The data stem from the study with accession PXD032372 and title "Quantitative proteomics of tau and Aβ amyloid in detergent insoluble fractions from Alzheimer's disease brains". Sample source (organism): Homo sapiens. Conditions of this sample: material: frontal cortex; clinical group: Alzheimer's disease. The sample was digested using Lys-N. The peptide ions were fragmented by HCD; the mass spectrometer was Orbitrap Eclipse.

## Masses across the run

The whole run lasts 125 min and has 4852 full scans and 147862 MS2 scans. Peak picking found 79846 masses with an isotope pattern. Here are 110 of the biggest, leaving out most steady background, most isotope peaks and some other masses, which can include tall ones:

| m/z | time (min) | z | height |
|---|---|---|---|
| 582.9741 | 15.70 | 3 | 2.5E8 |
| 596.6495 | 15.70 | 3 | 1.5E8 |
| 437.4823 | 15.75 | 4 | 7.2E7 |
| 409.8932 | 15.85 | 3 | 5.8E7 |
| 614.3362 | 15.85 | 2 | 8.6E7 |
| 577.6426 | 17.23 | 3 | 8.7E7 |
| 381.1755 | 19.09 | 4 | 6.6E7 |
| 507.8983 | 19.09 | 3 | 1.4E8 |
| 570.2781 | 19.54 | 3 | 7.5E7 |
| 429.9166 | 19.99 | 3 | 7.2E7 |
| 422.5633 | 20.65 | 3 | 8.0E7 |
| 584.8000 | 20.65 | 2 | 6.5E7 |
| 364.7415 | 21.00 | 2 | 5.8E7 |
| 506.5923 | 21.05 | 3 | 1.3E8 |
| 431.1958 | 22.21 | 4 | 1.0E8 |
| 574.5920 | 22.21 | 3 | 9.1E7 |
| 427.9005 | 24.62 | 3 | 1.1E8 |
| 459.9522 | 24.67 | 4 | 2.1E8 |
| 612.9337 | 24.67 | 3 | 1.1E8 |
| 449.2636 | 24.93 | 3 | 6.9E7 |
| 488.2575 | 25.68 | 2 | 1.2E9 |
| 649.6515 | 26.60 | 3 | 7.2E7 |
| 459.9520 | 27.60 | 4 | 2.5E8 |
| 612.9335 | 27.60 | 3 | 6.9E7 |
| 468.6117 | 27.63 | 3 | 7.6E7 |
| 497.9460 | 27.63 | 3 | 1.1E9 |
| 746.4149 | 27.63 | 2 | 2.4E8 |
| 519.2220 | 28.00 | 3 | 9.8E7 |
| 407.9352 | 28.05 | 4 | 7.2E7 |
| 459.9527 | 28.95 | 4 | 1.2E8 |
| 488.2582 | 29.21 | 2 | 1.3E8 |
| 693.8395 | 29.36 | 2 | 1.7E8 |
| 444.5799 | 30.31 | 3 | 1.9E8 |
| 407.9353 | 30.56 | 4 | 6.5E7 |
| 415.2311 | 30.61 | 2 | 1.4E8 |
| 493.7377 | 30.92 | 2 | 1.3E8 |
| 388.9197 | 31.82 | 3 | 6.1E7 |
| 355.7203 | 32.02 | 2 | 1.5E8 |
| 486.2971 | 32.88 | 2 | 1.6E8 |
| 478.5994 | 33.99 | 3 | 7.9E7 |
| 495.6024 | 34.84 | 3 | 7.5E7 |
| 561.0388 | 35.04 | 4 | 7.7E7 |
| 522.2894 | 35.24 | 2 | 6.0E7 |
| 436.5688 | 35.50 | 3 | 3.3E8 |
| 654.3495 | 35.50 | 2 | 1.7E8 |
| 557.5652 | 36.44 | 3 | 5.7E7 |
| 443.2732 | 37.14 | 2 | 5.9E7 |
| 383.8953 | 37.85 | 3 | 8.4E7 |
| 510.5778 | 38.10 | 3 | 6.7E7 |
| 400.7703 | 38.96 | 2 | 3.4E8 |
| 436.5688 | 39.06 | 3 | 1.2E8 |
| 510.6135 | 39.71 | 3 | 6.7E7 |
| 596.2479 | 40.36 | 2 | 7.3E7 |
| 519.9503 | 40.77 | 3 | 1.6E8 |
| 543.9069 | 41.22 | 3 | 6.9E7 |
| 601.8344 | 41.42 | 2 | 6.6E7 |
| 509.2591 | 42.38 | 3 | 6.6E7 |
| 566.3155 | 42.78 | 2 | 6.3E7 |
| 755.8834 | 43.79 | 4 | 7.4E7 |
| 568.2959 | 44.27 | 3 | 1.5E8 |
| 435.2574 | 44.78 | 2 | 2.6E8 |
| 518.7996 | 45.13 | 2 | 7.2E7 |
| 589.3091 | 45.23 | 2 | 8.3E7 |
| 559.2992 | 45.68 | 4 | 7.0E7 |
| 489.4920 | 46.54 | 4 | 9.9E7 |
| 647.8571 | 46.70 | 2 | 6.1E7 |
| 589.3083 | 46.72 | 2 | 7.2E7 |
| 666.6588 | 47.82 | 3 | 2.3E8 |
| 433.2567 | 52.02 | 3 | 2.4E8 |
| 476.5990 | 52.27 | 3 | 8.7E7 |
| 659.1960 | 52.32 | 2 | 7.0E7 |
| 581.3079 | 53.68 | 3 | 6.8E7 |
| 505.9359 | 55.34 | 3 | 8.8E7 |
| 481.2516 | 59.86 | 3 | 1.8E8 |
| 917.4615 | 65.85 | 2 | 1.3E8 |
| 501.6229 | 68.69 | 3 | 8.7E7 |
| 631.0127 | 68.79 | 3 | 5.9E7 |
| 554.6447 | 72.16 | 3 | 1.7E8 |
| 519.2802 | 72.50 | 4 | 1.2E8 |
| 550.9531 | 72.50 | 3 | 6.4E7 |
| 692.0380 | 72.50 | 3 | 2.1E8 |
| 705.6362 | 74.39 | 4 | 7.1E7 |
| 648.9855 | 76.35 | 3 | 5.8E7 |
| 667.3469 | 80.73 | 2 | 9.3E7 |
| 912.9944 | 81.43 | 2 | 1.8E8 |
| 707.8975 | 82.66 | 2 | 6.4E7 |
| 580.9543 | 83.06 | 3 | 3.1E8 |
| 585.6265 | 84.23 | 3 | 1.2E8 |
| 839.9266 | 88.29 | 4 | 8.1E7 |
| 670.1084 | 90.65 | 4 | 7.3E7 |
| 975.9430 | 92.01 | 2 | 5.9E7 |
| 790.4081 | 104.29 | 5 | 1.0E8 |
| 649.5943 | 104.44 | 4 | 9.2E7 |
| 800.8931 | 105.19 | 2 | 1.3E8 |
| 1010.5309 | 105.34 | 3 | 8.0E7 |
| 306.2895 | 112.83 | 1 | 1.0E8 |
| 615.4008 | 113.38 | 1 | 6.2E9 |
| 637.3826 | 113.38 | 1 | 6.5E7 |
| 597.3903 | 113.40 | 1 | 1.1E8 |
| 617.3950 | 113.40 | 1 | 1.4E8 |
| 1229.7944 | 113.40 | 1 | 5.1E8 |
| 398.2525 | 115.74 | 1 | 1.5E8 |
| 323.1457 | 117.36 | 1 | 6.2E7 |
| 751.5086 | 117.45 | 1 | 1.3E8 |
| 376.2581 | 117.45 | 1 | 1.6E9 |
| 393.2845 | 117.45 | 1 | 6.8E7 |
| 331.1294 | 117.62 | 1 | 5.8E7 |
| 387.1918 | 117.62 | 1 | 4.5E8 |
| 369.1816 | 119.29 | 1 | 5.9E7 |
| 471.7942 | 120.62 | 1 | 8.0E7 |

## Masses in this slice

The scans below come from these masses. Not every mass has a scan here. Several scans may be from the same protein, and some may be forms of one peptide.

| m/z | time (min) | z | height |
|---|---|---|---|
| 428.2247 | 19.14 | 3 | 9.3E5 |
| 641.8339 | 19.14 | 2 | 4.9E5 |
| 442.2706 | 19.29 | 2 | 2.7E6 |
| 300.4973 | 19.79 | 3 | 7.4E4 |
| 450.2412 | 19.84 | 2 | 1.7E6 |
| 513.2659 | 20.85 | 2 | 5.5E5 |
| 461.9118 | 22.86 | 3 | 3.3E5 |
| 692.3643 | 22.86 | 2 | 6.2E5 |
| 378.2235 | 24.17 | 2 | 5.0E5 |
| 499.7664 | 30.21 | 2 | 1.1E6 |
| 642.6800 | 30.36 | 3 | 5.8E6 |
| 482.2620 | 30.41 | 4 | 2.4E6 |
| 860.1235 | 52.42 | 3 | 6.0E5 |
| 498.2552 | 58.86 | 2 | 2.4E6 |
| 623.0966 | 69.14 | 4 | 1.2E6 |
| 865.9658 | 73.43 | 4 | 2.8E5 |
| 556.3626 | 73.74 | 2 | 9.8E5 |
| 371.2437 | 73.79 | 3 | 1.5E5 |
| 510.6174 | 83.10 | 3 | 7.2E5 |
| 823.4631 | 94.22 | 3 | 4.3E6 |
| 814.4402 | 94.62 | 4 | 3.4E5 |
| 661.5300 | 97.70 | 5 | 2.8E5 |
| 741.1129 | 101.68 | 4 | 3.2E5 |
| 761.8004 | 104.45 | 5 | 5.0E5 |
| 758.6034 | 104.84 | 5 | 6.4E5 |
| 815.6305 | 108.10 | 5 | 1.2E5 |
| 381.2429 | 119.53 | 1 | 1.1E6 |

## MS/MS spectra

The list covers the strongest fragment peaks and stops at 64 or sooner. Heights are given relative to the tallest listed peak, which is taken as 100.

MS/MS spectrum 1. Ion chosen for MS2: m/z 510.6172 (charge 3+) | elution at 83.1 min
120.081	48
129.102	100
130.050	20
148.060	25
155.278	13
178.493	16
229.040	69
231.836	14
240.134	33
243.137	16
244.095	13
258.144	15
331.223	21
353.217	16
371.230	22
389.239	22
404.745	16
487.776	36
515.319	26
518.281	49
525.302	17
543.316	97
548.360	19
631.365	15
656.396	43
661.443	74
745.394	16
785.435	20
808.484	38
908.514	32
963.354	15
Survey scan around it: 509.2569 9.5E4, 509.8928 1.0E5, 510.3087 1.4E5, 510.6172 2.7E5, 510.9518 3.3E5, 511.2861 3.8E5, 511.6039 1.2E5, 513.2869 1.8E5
Peaks accounted for: 543.316 is b5 | 518.281 is y4 | 656.396 is b6 | 515.319 is a5 | 148.060 is y1 | 371.230 is y3-H2O | 389.239 is y3 | 785.435 is b7 | 130.050 is y1-H2O | 525.302 is b5-H2O | 243.137 is y2-H2O | 631.365 is y5
Leading candidate: KVDSLLENLEKIE, probability 99%

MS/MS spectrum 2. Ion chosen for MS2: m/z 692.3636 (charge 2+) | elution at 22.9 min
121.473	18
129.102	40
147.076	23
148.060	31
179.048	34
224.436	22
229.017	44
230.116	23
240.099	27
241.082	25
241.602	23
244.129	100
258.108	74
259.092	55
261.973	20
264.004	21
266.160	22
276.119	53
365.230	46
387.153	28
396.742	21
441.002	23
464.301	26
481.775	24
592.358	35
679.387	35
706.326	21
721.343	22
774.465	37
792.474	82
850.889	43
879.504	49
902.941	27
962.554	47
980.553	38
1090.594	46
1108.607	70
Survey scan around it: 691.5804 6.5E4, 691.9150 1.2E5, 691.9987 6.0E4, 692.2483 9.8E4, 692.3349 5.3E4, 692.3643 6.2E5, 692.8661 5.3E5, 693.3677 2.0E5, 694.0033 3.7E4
Peaks accounted for: 792.474 is b7 | 258.108 is y2-H2O | 1108.607 is b10 | 259.092 is y2-NH3 | 276.119 is y2 | 879.504 is b8 | 365.230 is b3 | 1090.594 is b10-H2O | 980.553 is b9 | 774.465 is b7-H2O | 679.387 is b6 | 592.358 is b5 | 148.060 is y1 | 387.153 is y3-NH3 | 464.301 is b4 | 481.775 is b9-H2O++ | 230.116 is int(TQ) | 266.160 is b2 | 396.742 is b7++
Leading candidate: KHVVQSISTQQE, probability 99%

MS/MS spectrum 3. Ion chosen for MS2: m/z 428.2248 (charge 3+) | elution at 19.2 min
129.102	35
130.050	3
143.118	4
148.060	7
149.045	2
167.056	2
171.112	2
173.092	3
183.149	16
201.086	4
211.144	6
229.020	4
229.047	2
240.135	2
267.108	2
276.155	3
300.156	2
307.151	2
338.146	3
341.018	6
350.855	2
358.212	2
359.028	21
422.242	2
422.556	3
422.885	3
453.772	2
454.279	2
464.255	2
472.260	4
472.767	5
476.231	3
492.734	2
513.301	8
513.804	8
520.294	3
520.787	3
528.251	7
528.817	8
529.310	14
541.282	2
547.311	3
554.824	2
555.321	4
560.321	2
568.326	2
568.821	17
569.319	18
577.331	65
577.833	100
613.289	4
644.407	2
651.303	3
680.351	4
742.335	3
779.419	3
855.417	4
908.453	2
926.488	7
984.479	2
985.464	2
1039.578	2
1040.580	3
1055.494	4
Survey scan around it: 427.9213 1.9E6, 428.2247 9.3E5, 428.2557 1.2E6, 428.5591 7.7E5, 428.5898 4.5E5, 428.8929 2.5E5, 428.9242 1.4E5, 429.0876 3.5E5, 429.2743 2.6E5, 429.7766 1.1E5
Peaks accounted for: 528.251 is y9++ | 148.060 is y1 | 211.144 is b2-NH3 | 855.417 is y7 | 613.289 is y5 | 1055.494 is y9 | 276.155 is y2 | 742.335 is y6 | 130.050 is y1-H2O | 476.231 is y4 | 422.556 is precursor-NH3+++ | 307.151 is y5++ | 492.734 is y8++
Leading candidate: KVAEIEHAEKE, probability 90%

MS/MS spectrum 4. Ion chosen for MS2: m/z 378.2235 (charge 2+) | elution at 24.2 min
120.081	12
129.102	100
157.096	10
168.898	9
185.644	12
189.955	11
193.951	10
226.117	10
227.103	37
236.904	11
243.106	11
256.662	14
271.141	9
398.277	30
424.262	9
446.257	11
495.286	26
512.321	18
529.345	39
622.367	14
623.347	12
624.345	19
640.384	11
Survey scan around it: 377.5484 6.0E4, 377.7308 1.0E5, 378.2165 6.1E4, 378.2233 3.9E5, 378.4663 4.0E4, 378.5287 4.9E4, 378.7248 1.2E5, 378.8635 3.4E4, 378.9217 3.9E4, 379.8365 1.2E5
Peaks accounted for: 227.103 is y2-NH3 | 398.277 is b4 | 495.286 is b5-NH3 | 512.321 is b5 | 256.662 is b5++ | 622.367 is b6-H2O | 623.347 is b6-NH3 | 640.384 is b6 | 226.117 is y2-H2O | 271.141 is int(GVN)
Leading candidate: KIGVNQP, probability 65%

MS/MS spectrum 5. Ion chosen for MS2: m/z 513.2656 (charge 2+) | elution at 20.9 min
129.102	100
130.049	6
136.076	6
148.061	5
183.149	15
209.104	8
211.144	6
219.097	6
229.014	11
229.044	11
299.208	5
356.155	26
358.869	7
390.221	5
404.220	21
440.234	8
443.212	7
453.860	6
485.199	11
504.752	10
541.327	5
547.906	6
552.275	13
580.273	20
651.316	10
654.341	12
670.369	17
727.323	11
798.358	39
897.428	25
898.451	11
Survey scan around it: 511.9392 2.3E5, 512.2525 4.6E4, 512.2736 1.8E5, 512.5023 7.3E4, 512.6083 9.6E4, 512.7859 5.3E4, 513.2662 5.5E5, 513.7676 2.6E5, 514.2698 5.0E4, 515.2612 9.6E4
Against scan 3, the neutral mass is about 257.14 Da lighter. Shared peaks include that scan's y1. Moved by the same mass: that scan's y4 to 219.097 (y2 here), y5 to 356.155 (y3 here), y6 to 485.199 (y4 here), y9 to 798.358 (y7 here).
Peaks accounted for: 798.358 is y7 | 356.155 is y3 | 897.428 is y8 | 404.220 is b7++ | 580.273 is y5-H2O | 670.369 is b6 | 485.199 is y4 | 727.323 is y6 | 504.752 is precursor-NH3++ | 209.104 is int(HA) | 443.212 is int(AEIE) | 211.144 is b2-NH3 | 130.049 is y1-H2O | 219.097 is y2 | 148.061 is y1 | 299.208 is b3 | 541.327 is b5
Leading candidate: KVAEIEHAE, probability 99%

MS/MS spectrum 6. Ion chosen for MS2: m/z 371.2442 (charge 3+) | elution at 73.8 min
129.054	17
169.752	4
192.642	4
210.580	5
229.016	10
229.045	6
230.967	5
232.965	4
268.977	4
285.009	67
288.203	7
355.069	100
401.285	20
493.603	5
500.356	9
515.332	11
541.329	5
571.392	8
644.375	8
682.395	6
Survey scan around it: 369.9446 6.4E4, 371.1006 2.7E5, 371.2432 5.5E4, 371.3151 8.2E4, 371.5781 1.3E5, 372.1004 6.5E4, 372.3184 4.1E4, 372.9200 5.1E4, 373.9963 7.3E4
Peaks accounted for: 401.285 is y3 | 500.356 is y4 | 571.392 is y5 | 288.203 is y2 | 541.329 is b5
Leading candidate: KLAVEAVLRL, probability 90%

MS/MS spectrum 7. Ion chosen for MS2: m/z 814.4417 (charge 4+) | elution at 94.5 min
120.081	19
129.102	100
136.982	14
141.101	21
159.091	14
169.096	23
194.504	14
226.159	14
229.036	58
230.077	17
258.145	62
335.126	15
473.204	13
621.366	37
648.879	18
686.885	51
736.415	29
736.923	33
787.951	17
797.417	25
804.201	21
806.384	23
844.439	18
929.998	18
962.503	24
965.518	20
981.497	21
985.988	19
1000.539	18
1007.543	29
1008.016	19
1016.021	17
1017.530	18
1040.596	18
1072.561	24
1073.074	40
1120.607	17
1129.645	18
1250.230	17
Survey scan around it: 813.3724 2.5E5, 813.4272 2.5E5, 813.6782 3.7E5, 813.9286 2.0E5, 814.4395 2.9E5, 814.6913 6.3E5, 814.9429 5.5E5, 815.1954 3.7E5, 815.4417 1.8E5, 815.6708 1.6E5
Peaks accounted for: 258.145 is y3 | 686.885 is b13++ | 621.366 is b12++ | 736.923 is b14++ iso1 | 736.415 is b14++ | 1072.561 is b21++ | 981.497 is y10-NH3 | 965.518 is b19++ | 929.998 is b18++ | 1120.607 is b22-NH3++ | 1016.021 is b20++
Leading candidate: KILLSSGRDASLMVTNDGATILKNIGVDNPAA, probability 90%

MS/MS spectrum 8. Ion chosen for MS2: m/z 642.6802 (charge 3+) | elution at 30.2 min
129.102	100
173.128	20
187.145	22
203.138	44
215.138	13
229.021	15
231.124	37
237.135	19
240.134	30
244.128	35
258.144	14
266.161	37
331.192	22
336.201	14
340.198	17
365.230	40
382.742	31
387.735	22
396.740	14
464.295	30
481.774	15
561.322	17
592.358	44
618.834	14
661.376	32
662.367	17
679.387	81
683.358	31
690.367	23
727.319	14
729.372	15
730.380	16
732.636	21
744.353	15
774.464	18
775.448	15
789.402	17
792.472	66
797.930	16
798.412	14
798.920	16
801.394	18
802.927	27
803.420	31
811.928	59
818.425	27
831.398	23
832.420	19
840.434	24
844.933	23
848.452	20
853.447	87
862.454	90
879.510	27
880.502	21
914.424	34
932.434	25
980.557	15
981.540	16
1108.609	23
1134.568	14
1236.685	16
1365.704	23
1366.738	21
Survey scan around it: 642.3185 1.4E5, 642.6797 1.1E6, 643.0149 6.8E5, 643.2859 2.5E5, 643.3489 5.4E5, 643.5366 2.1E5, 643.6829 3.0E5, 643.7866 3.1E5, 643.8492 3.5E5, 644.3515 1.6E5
Against scan 2, this peptide measures about 542.31 Da heavier. The peaks in common include that scan's b4, b5, b6, b7, b7++, b8, b9 and b10. Moved by the same mass: that scan's y1 to 690.367 (y6 here), y2 to 818.425 (y7 here).
Peaks accounted for: 862.454 is b15++ | 853.447 is b15-H2O++ | 679.387 is b6 | 792.472 is b7 | 811.928 is b14++ | 592.358 is b5 | 203.138 is y2 | 365.230 is b3 | 266.161 is b2 | 661.376 is b6-H2O | 683.358 is b12++ | 803.420 is b14-NH3++ | 240.134 is int(EK-H2O) | 464.295 is b4 | 879.510 is b8 | 818.425 is y7 | 802.927 is b14-H2O++ | 1365.704 is b12 | 690.367 is y6 | 1108.609 is b10 | 187.145 is int(TI-CO) | 387.735 is b7-H2O++ | 331.192 is b6-H2O++ | 237.135 is int(HV) | 774.464 is b7-H2O | 801.394 is y7-NH3 | 561.322 is y5 | 662.367 is b6-NH3 | 340.198 is b6++ | 1236.685 is b11 | 481.774 is b9-H2O++ | 775.448 is b7-NH3 | 980.557 is b9 | 258.144 is int(EK) | 336.201 is int(HVV) | 396.740 is b7++ | 1134.568 is y10 | 618.834 is b11++ | 215.138 is int(TI)
Leading candidate: KHVVQSISTQQEKETIA, probability 99%

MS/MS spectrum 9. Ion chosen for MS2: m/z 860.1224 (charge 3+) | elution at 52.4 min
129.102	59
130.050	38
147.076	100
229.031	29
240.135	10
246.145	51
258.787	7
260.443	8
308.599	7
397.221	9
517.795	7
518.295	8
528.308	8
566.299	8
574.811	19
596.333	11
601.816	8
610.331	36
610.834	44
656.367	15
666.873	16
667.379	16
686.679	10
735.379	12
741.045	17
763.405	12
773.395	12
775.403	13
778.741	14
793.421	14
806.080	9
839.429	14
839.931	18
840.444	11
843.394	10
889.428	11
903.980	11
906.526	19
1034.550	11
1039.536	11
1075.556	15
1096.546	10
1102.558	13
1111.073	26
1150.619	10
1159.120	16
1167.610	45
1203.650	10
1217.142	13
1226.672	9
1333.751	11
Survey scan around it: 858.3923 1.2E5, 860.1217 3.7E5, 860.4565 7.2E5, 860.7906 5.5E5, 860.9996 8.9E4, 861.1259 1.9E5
Peaks accounted for: 147.076 is y1 | 246.145 is y2 | 610.834 is b11++ iso1 | 130.050 is y1-NH3 | 610.331 is b11++ | 574.811 is b10++ | 906.526 is b8 | 839.931 is b15++ iso1 | 667.379 is b12++ iso1 | 666.873 is b12++ | 656.367 is b6 | 793.421 is b7 | 839.429 is b15++ | 1217.142 is y22-NH3++ | 240.135 is b2-NH3 | 397.221 is b7++ | 601.816 is b11-NH3++ | 566.299 is y10++ | 518.295 is b9++ iso1 | 528.308 is b5 | 517.795 is b9++
Leading candidate: KQASIQHIQNAIDTEKSQQALVQ, probability 99%

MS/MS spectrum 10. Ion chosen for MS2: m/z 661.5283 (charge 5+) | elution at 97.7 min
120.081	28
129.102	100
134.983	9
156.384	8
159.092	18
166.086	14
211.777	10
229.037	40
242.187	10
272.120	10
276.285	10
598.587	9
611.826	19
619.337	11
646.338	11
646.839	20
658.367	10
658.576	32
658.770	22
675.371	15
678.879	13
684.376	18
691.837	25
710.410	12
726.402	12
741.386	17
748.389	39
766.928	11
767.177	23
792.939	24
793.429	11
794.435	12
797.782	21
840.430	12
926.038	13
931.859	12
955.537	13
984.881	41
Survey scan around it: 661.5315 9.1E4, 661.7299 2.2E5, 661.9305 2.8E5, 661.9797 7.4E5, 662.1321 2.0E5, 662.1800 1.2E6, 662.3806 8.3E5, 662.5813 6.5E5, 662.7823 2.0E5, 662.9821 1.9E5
Peaks accounted for: 748.389 is b13++ | 120.081 is imm F | 691.837 is b12++ | 611.826 is b11++ | 159.092 is imm W | 166.086 is y1 | 840.430 is b15++
Leading candidate: KVDKHPDSTTLC[+57.0215]LIAAEAGLSEEETQKWF, probability 60%

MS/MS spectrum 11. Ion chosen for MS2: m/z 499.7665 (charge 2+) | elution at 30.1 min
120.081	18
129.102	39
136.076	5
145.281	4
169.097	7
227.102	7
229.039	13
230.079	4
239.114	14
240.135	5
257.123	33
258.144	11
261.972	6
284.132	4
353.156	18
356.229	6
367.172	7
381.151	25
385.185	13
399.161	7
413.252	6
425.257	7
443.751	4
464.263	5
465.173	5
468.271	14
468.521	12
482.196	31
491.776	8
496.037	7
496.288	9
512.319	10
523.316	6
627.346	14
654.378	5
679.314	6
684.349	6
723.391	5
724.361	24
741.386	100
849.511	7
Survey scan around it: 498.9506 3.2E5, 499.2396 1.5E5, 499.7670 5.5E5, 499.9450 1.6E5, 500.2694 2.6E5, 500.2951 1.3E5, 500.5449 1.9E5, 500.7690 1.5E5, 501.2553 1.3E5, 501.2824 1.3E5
Peaks accounted for: 741.386 is b7 | 724.361 is b7-NH3 | 627.346 is b6 | 258.144 is y3 | 512.319 is b5 | 356.229 is b3 | 413.252 is b4 | 240.135 is y3-H2O
Leading candidate: KNIGVDNPAA, probability 99%

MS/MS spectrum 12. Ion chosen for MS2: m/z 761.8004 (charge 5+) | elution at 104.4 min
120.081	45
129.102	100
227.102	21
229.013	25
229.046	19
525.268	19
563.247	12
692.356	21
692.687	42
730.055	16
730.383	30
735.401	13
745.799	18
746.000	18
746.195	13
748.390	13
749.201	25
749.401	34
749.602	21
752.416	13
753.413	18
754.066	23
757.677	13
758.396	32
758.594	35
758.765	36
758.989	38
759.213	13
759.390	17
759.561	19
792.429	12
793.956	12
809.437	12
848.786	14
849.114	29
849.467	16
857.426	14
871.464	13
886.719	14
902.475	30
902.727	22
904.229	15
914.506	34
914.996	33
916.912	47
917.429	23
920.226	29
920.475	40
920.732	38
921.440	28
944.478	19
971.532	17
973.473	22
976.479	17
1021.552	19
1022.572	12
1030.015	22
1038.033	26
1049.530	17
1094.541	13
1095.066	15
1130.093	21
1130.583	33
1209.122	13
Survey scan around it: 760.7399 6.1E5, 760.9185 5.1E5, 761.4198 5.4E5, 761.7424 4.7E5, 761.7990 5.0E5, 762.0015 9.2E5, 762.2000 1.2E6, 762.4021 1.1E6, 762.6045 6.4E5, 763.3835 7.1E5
Peaks accounted for: 120.081 is b3-H2O++ | 692.687 is b20+++ iso1 | 758.594 is precursor-NH3^5 iso1 | 1130.583 is y11-H2O | 758.396 is precursor-NH3^5 | 730.383 is b21+++ iso1 | 849.114 is b25+++ iso1 | 921.440 is y9 | 1038.033 is b20++ | 1130.093 is b22++ | 692.356 is b20+++ | 525.268 is y10++ | 1049.530 is y10 | 730.055 is b21+++ | 1095.066 is y22-NH3++ | 857.426 is b8 | 848.786 is b25+++ | 563.247 is y5 | 809.437 is y16++
Leading candidate: KAGADEERAETARLTSFIGAIAIGDLVKSTLGPKGM[+15.9949]D, probability 60%

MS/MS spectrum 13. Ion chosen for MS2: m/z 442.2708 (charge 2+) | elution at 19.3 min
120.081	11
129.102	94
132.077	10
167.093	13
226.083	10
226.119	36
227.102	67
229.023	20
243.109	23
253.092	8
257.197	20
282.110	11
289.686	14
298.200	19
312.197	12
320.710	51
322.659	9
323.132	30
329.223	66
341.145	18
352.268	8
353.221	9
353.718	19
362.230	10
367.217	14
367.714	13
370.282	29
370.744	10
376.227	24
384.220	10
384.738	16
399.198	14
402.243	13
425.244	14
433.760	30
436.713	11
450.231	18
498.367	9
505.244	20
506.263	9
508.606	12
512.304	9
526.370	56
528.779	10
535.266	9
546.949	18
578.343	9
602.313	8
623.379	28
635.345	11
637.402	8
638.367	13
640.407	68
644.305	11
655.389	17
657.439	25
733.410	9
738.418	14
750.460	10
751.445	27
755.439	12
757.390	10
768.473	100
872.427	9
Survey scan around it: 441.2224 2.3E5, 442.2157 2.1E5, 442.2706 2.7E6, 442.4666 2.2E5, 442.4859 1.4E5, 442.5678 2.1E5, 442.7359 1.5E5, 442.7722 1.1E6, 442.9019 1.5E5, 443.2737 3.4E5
Peaks accounted for: 768.473 is b7 | 640.407 is b6 | 227.102 is y2-NH3 | 526.370 is b5 | 320.710 is b6++ | 226.119 is y2-H2O | 433.760 is precursor-NH3++ | 370.282 is b3 | 751.445 is b7-NH3 | 376.227 is b7-NH3++ | 243.109 is int(NQ) | 257.197 is b2 | 341.145 is y3-NH3 | 384.738 is b7++ | 738.418 is y7-NH3 | 399.198 is int(GVNQ) | 312.197 is b6-NH3++ | 755.439 is y7 | 750.460 is b7-H2O | 352.268 is b3-H2O
Leading candidate: KKIGVNQP, probability 99%

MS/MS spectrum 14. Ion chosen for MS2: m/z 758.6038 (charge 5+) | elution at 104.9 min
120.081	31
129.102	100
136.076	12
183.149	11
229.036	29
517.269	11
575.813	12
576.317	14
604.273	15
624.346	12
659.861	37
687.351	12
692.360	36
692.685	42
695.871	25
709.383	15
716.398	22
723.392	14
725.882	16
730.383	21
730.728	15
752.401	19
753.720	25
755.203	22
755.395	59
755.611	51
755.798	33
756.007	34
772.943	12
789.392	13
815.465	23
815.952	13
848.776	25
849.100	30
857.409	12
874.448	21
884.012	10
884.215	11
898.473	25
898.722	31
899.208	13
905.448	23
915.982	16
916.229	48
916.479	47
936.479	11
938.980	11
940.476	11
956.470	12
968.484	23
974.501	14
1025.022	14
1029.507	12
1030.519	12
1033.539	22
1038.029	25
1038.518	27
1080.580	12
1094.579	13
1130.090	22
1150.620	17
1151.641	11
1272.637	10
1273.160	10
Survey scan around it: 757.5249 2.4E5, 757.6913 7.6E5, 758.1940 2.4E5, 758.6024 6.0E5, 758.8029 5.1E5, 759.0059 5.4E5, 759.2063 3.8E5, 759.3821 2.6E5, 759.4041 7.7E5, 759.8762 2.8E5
Peaks accounted for: 692.360 is b20+++ | 120.081 is b3-H2O++ | 753.720 is b22+++ | 848.776 is b25+++ | 1038.029 is b20++ | 905.448 is y9 | 755.203 is precursor-NH3^5 | 1130.090 is b22++ | 1033.539 is y10 | 604.273 is y6 | 730.728 is y22+++ | 709.383 is y14++ | 1094.579 is b21++ | 1029.507 is b20-NH3++ | 857.409 is b8 | 517.269 is y10++ | 1272.637 is b25++
Leading candidate: KAGADEERAETARLTSFIGAIAIGDLVKSTLGPKGMD, probability 90%

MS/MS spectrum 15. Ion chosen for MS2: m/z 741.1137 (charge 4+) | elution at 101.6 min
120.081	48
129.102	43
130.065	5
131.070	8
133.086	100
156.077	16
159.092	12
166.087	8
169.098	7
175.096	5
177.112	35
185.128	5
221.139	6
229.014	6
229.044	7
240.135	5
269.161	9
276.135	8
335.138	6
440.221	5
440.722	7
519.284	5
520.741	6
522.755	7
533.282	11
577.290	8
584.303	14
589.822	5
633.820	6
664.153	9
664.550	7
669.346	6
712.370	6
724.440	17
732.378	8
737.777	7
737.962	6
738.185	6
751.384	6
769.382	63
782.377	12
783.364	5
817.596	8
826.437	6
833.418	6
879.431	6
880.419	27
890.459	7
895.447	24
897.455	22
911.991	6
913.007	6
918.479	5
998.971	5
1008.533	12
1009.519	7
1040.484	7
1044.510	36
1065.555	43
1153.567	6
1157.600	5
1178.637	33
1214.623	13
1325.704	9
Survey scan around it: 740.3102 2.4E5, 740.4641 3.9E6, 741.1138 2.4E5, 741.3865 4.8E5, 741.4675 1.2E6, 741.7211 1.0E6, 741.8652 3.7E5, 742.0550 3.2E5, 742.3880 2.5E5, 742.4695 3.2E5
Peaks accounted for: 769.382 is b14++ | 120.081 is imm F | 159.092 is imm W | 166.087 is y1 | 577.290 is b10++ | 1040.484 is b9 | 440.722 is b8++ | 833.418 is b16++ | 1153.567 is b10 | 669.346 is b12++ | 520.741 is b9++ | 633.820 is b11++
Leading candidate: KHPDSTTLC[+57.0215]LIAAEAGLSEEETQKWF, probability 90%

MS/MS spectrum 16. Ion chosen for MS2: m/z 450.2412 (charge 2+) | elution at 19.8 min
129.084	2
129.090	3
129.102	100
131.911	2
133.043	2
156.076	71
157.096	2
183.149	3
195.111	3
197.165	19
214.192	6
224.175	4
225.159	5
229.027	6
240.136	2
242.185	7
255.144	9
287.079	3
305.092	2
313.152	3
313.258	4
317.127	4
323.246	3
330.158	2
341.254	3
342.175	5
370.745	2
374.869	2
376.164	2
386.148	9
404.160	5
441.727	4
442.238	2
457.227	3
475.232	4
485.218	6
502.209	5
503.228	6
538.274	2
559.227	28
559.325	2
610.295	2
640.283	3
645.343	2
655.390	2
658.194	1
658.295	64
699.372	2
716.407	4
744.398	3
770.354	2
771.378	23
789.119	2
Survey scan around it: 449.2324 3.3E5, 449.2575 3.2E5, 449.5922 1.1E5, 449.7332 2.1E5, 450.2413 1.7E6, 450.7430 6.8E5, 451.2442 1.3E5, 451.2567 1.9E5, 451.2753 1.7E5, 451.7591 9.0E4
Peaks accounted for: 129.102 is int(VG-CO) | 156.076 is y1 | 658.295 is y6 | 559.227 is y5 | 771.378 is y7 | 255.144 is y2 | 242.185 is b2 | 214.192 is a2 | 225.159 is b2-NH3 | 404.160 is int(VGC[+57.0215]S) | 342.175 is y3 | 502.209 is y4 | 317.127 is int(VGC[+57.0215]) | 441.727 is precursor-NH3++ | 313.258 is a3 | 716.407 is a7 | 224.175 is b2-H2O | 744.398 is b7 | 341.254 is b3 | 640.283 is y6-H2O | 287.079 is int(GC[+57.0215]S-H2O) | 323.246 is b3-H2O | 133.043 is imm C(cam) | 305.092 is int(GC[+57.0215]S) | 645.343 is b6 | 157.096 is int(VG)
Leading candidate: KIVGC[+57.0215]SVH, probability 99%

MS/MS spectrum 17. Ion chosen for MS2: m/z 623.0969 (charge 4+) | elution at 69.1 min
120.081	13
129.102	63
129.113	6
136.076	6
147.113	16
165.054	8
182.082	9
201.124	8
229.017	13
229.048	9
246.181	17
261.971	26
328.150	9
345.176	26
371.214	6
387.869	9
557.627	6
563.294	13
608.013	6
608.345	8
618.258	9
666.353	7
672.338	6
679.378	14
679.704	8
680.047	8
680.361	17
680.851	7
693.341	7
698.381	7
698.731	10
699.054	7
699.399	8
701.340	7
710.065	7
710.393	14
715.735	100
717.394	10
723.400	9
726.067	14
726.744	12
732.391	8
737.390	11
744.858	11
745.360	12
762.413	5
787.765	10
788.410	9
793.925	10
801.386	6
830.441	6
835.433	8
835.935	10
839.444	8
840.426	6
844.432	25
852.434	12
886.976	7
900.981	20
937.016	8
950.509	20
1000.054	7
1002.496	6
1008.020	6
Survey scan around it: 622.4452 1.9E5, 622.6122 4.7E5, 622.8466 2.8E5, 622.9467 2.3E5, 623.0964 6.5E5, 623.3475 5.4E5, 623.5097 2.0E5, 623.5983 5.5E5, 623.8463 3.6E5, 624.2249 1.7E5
Peaks accounted for: 715.735 is y19+++ | 129.102 is y1-H2O | 345.176 is b3 | 246.181 is y2 | 147.113 is y1 | 120.081 is imm F | 852.434 is b15++ | 787.765 is y21+++ | 328.150 is b3-NH3 | 129.113 is imm R
Leading candidate: KTDPRSMNSRVFIGNLNTLVVK, probability 60%

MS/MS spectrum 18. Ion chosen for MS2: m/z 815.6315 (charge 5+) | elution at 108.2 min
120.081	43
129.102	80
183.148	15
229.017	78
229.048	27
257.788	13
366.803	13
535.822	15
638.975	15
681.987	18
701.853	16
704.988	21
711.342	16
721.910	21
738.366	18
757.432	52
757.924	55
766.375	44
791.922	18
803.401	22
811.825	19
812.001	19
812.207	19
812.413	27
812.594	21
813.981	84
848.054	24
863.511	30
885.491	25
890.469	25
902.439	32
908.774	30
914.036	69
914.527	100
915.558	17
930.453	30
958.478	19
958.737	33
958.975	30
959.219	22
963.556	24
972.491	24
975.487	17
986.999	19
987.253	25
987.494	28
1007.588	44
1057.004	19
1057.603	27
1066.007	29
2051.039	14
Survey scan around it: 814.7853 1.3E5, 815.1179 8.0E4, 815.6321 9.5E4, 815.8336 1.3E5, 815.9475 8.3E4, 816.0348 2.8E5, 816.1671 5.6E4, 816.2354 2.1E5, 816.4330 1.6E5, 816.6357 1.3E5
Peaks accounted for: 813.981 is y15++ | 129.102 is y1-H2O | 914.036 is y17++ | 757.432 is y14++ | 766.375 is b13++ | 863.511 is y16++ | 930.453 is b17++ | 1066.007 is b20-H2O++ | 1057.603 is y20++ | 963.556 is y18++ | 721.910 is y13++ | 701.853 is b12++
Leading candidate: KVLVDM[+15.9949]SRVQDDEVGDGTTSVTVLAAELLREAESLIAK, probability 90%

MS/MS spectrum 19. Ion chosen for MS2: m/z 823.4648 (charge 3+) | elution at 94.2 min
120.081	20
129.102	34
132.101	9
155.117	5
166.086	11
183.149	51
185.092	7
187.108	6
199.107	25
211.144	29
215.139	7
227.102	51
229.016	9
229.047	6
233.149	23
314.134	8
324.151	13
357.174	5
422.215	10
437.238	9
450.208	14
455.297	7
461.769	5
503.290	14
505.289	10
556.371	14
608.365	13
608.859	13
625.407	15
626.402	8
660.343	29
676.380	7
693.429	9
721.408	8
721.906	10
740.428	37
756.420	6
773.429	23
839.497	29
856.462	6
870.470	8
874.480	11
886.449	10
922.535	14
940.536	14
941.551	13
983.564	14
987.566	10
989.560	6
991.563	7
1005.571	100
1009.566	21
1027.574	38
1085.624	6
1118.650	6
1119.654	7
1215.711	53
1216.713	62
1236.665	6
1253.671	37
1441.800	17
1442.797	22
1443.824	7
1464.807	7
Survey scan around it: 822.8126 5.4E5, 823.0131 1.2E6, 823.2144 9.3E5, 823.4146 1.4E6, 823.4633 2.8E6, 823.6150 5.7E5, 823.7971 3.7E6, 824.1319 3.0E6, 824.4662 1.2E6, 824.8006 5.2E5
Peaks accounted for: 1005.571 is y9 | 1216.713 is y11 iso1 | 1215.711 is y11 | 227.102 is int(PE) | 183.149 is int(PL-CO) | 1027.574 is b11 | 740.428 is b8 | 1253.671 is b13 | 839.497 is b9 | 211.144 is int(PL) | 660.343 is int(PLPTNH) | 199.107 is int(PT) | 233.149 is y2 | 1442.797 is y13 iso1 | 1009.566 is b11-H2O | 1441.800 is y13 | 625.407 is b7 | 503.290 is y9++ | 450.208 is int(PTNH) | 940.536 is b10 | 922.535 is b10-H2O | 556.371 is y5 | 505.289 is b11-H2O++ | 721.906 is y13++ iso1 | 987.566 is y9-H2O | 132.101 is y1 | 693.429 is y6 | 437.238 is int(PEPL) | 721.408 is y13++ | 314.134 is int(SPE) | 1119.654 is y10 iso1 | 215.139 is y2-H2O | 455.297 is b5 | 185.092 is int(SP) | 856.462 is y16-NH3++ | 1118.650 is y10 | 461.769 is b10-H2O++ | 357.174 is int(AGLD)
Leading candidate: KIAAAGLDVTSPEPLPTNHPLLTL, probability 99%

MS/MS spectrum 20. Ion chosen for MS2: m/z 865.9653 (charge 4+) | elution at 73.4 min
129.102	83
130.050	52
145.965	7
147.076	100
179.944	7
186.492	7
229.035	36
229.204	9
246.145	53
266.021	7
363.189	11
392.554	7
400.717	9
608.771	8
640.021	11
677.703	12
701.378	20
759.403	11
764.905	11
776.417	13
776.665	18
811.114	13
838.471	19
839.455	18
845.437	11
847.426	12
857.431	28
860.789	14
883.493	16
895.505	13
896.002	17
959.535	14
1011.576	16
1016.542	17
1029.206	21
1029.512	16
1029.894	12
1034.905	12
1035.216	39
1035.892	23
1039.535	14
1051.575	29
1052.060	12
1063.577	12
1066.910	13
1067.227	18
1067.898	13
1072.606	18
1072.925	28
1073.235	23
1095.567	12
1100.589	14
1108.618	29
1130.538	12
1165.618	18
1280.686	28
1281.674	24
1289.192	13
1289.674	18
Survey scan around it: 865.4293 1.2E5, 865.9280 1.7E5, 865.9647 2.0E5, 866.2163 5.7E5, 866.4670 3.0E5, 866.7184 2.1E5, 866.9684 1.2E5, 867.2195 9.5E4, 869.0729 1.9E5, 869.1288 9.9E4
Compared with scan 9, this peptide measures about 882.49 Da heavier. Recurring here: scan 9's y1 and y2. Shifted by that mass, divided by the ion's charge: scan 9's b7++ to 838.471 (b15++ here), b11++ to 1051.575 (b19++ here), b15++ to 1280.686 (b23++ here).
Peaks accounted for: 147.076 is y1 | 246.145 is y2 | 130.050 is y1-NH3 | 1051.575 is b19++ | 1280.686 is b23++ | 701.378 is b19+++ | 838.471 is b15++ | 1165.618 is b21++ | 1289.674 is y23++ | 1011.576 is b9 | 883.493 is b8 | 811.114 is b22+++ | 677.703 is b18+++
Leading candidate: KLAQLEEAKQASIQHIQNAIDTEKSQQALVQ, probability 90%

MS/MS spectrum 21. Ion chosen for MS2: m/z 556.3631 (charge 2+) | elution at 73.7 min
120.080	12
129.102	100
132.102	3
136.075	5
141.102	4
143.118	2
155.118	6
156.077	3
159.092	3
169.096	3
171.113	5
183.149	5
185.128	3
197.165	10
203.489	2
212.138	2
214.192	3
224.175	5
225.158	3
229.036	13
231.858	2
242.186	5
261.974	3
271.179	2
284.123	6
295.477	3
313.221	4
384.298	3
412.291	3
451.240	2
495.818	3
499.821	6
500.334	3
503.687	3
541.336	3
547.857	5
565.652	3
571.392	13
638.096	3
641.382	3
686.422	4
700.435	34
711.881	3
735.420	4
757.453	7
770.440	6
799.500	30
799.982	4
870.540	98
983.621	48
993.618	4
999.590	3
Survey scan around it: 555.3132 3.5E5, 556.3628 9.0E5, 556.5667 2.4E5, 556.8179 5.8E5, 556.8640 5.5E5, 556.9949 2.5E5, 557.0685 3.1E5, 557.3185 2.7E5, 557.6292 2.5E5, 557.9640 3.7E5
Peaks accounted for: 870.540 is y8 | 983.621 is y9 | 700.435 is y6 | 799.500 is y7 | 571.392 is y5 | 224.175 is b2-H2O | 242.186 is b2 | 171.113 is int(AV) | 313.221 is b3 | 225.158 is b2-NH3 | 412.291 is b4 | 541.336 is b5 | 214.192 is a2 | 185.128 is int(LA) | 132.102 is y1 | 384.298 is a4 | 143.118 is int(AV-CO) | 271.179 is y2-NH3
Leading candidate: KLAVEAVLRL, probability 99%

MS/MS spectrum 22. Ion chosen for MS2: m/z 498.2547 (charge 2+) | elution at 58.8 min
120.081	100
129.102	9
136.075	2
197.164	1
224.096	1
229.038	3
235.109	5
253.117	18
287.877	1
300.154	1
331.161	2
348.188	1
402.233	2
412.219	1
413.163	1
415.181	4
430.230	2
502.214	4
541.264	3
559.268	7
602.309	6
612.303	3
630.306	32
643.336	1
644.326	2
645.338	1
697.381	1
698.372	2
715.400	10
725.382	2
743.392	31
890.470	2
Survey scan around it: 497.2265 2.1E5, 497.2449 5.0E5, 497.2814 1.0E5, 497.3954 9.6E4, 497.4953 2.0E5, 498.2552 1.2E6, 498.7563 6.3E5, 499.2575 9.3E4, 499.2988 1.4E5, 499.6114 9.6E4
Peaks accounted for: 120.081 is imm F | 630.306 is b6 | 743.392 is b7 | 253.117 is y2 | 715.400 is a7 | 559.268 is b5 | 602.309 is a6 | 235.109 is y2-H2O | 415.181 is int(DVEA) | 612.303 is b6-H2O | 541.264 is b5-H2O | 430.230 is b4 | 725.382 is b7-H2O | 402.233 is a4 | 890.470 is b8 | 331.161 is b3 | 412.219 is b4-H2O | 300.154 is int(VEA) | 348.188 is y3-H2O
Leading candidate: KSDVEAIFS, probability 99%

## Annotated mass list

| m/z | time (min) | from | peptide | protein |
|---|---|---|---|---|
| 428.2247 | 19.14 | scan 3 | KVAEIEHAEKE | CCT2 |
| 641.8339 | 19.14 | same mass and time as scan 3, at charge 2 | KVAEIEHAEKE | CCT2 |
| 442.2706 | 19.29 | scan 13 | KKIGVNQP | CCT2 |
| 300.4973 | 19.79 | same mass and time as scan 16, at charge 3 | KIVGC[+57.0215]SVH | HNRNPC (or a close relative) |
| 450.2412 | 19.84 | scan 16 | KIVGC[+57.0215]SVH | HNRNPC (or a close relative) |
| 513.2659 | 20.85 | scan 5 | KVAEIEHAE | CCT2 |
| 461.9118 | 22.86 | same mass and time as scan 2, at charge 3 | KHVVQSISTQQE | ATP5PB |
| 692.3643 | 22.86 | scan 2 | KHVVQSISTQQE | ATP5PB |
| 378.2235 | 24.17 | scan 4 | KIGVNQP (uncertain) | CCT2, if the peptide is right |
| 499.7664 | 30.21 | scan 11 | KNIGVDNPAA | CCT2 |
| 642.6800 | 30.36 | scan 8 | KHVVQSISTQQEKETIA | ATP5PB |
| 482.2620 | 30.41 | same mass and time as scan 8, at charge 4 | KHVVQSISTQQEKETIA | ATP5PB |
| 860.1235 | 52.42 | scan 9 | KQASIQHIQNAIDTEKSQQALVQ | ATP5PB |
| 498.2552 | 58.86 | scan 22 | KSDVEAIFS | HNRNPC (or a close relative) |
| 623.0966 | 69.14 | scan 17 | KTDPRSMNSRVFIGNLNTLVVK (uncertain) | HNRNPC, if the peptide is right |
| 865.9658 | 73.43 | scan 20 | KLAQLEEAKQASIQHIQNAIDTEKSQQALVQ | ATP5PB |
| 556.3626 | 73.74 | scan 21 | KLAVEAVLRL | CCT2 |
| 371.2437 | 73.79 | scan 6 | KLAVEAVLRL | CCT2 |
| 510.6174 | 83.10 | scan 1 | KVDSLLENLEKIE | HNRNPC (or a close relative) |
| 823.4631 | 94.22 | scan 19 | KIAAAGLDVTSPEPLPTNHPLLTL | GRHPR |
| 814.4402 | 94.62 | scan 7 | KILLSSGRDASLMVTNDGATILKNIGVDNPAA | CCT2 |
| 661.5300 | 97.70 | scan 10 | KVDKHPDSTTLC[+57.0215]LIAAEAGLSEEETQKWF (uncertain) | HOPX, if the peptide is right |
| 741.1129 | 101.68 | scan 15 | KHPDSTTLC[+57.0215]LIAAEAGLSEEETQKWF | HOPX |
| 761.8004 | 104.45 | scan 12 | KAGADEERAETARLTSFIGAIAIGDLVKSTLGPKGM[+15.9949]D (uncertain) | CCT2, if the peptide is right |
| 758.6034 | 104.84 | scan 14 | KAGADEERAETARLTSFIGAIAIGDLVKSTLGPKGMD | CCT2 |
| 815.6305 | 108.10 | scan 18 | KVLVDM[+15.9949]SRVQDDEVGDGTTSVTVLAAELLREAESLIAK | CCT2 |
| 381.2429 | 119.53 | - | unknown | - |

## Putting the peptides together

- Scans 1, 16 and 22: 3 peptides of Heterogeneous nuclear ribonucleoproteins C1/C2 (HNRNPC, P07910). These scans cover residues 30-38, 42-49 and 206-218 of its 306 residues. Each could also come from a close relative. Scan 17 may belong here too.
- Scans 2, 8, 9 and 20: 4 peptides of ATP synthase peripheral stalk subunit b, mitochondrial (ATP5PB, P24539). These scans cover residues 131-161 and 221-237 of its 256 residues.
- Scans 3, 5, 6, 7, 11, 13, 14, 18 and 21: 8 peptides of T-complex protein 1 subunit beta (CCT2, P78371). These scans cover residues 13-119, 181-190, 222-229 and 263-273 of its 535 residues. Scans 4 and 12 may belong here too.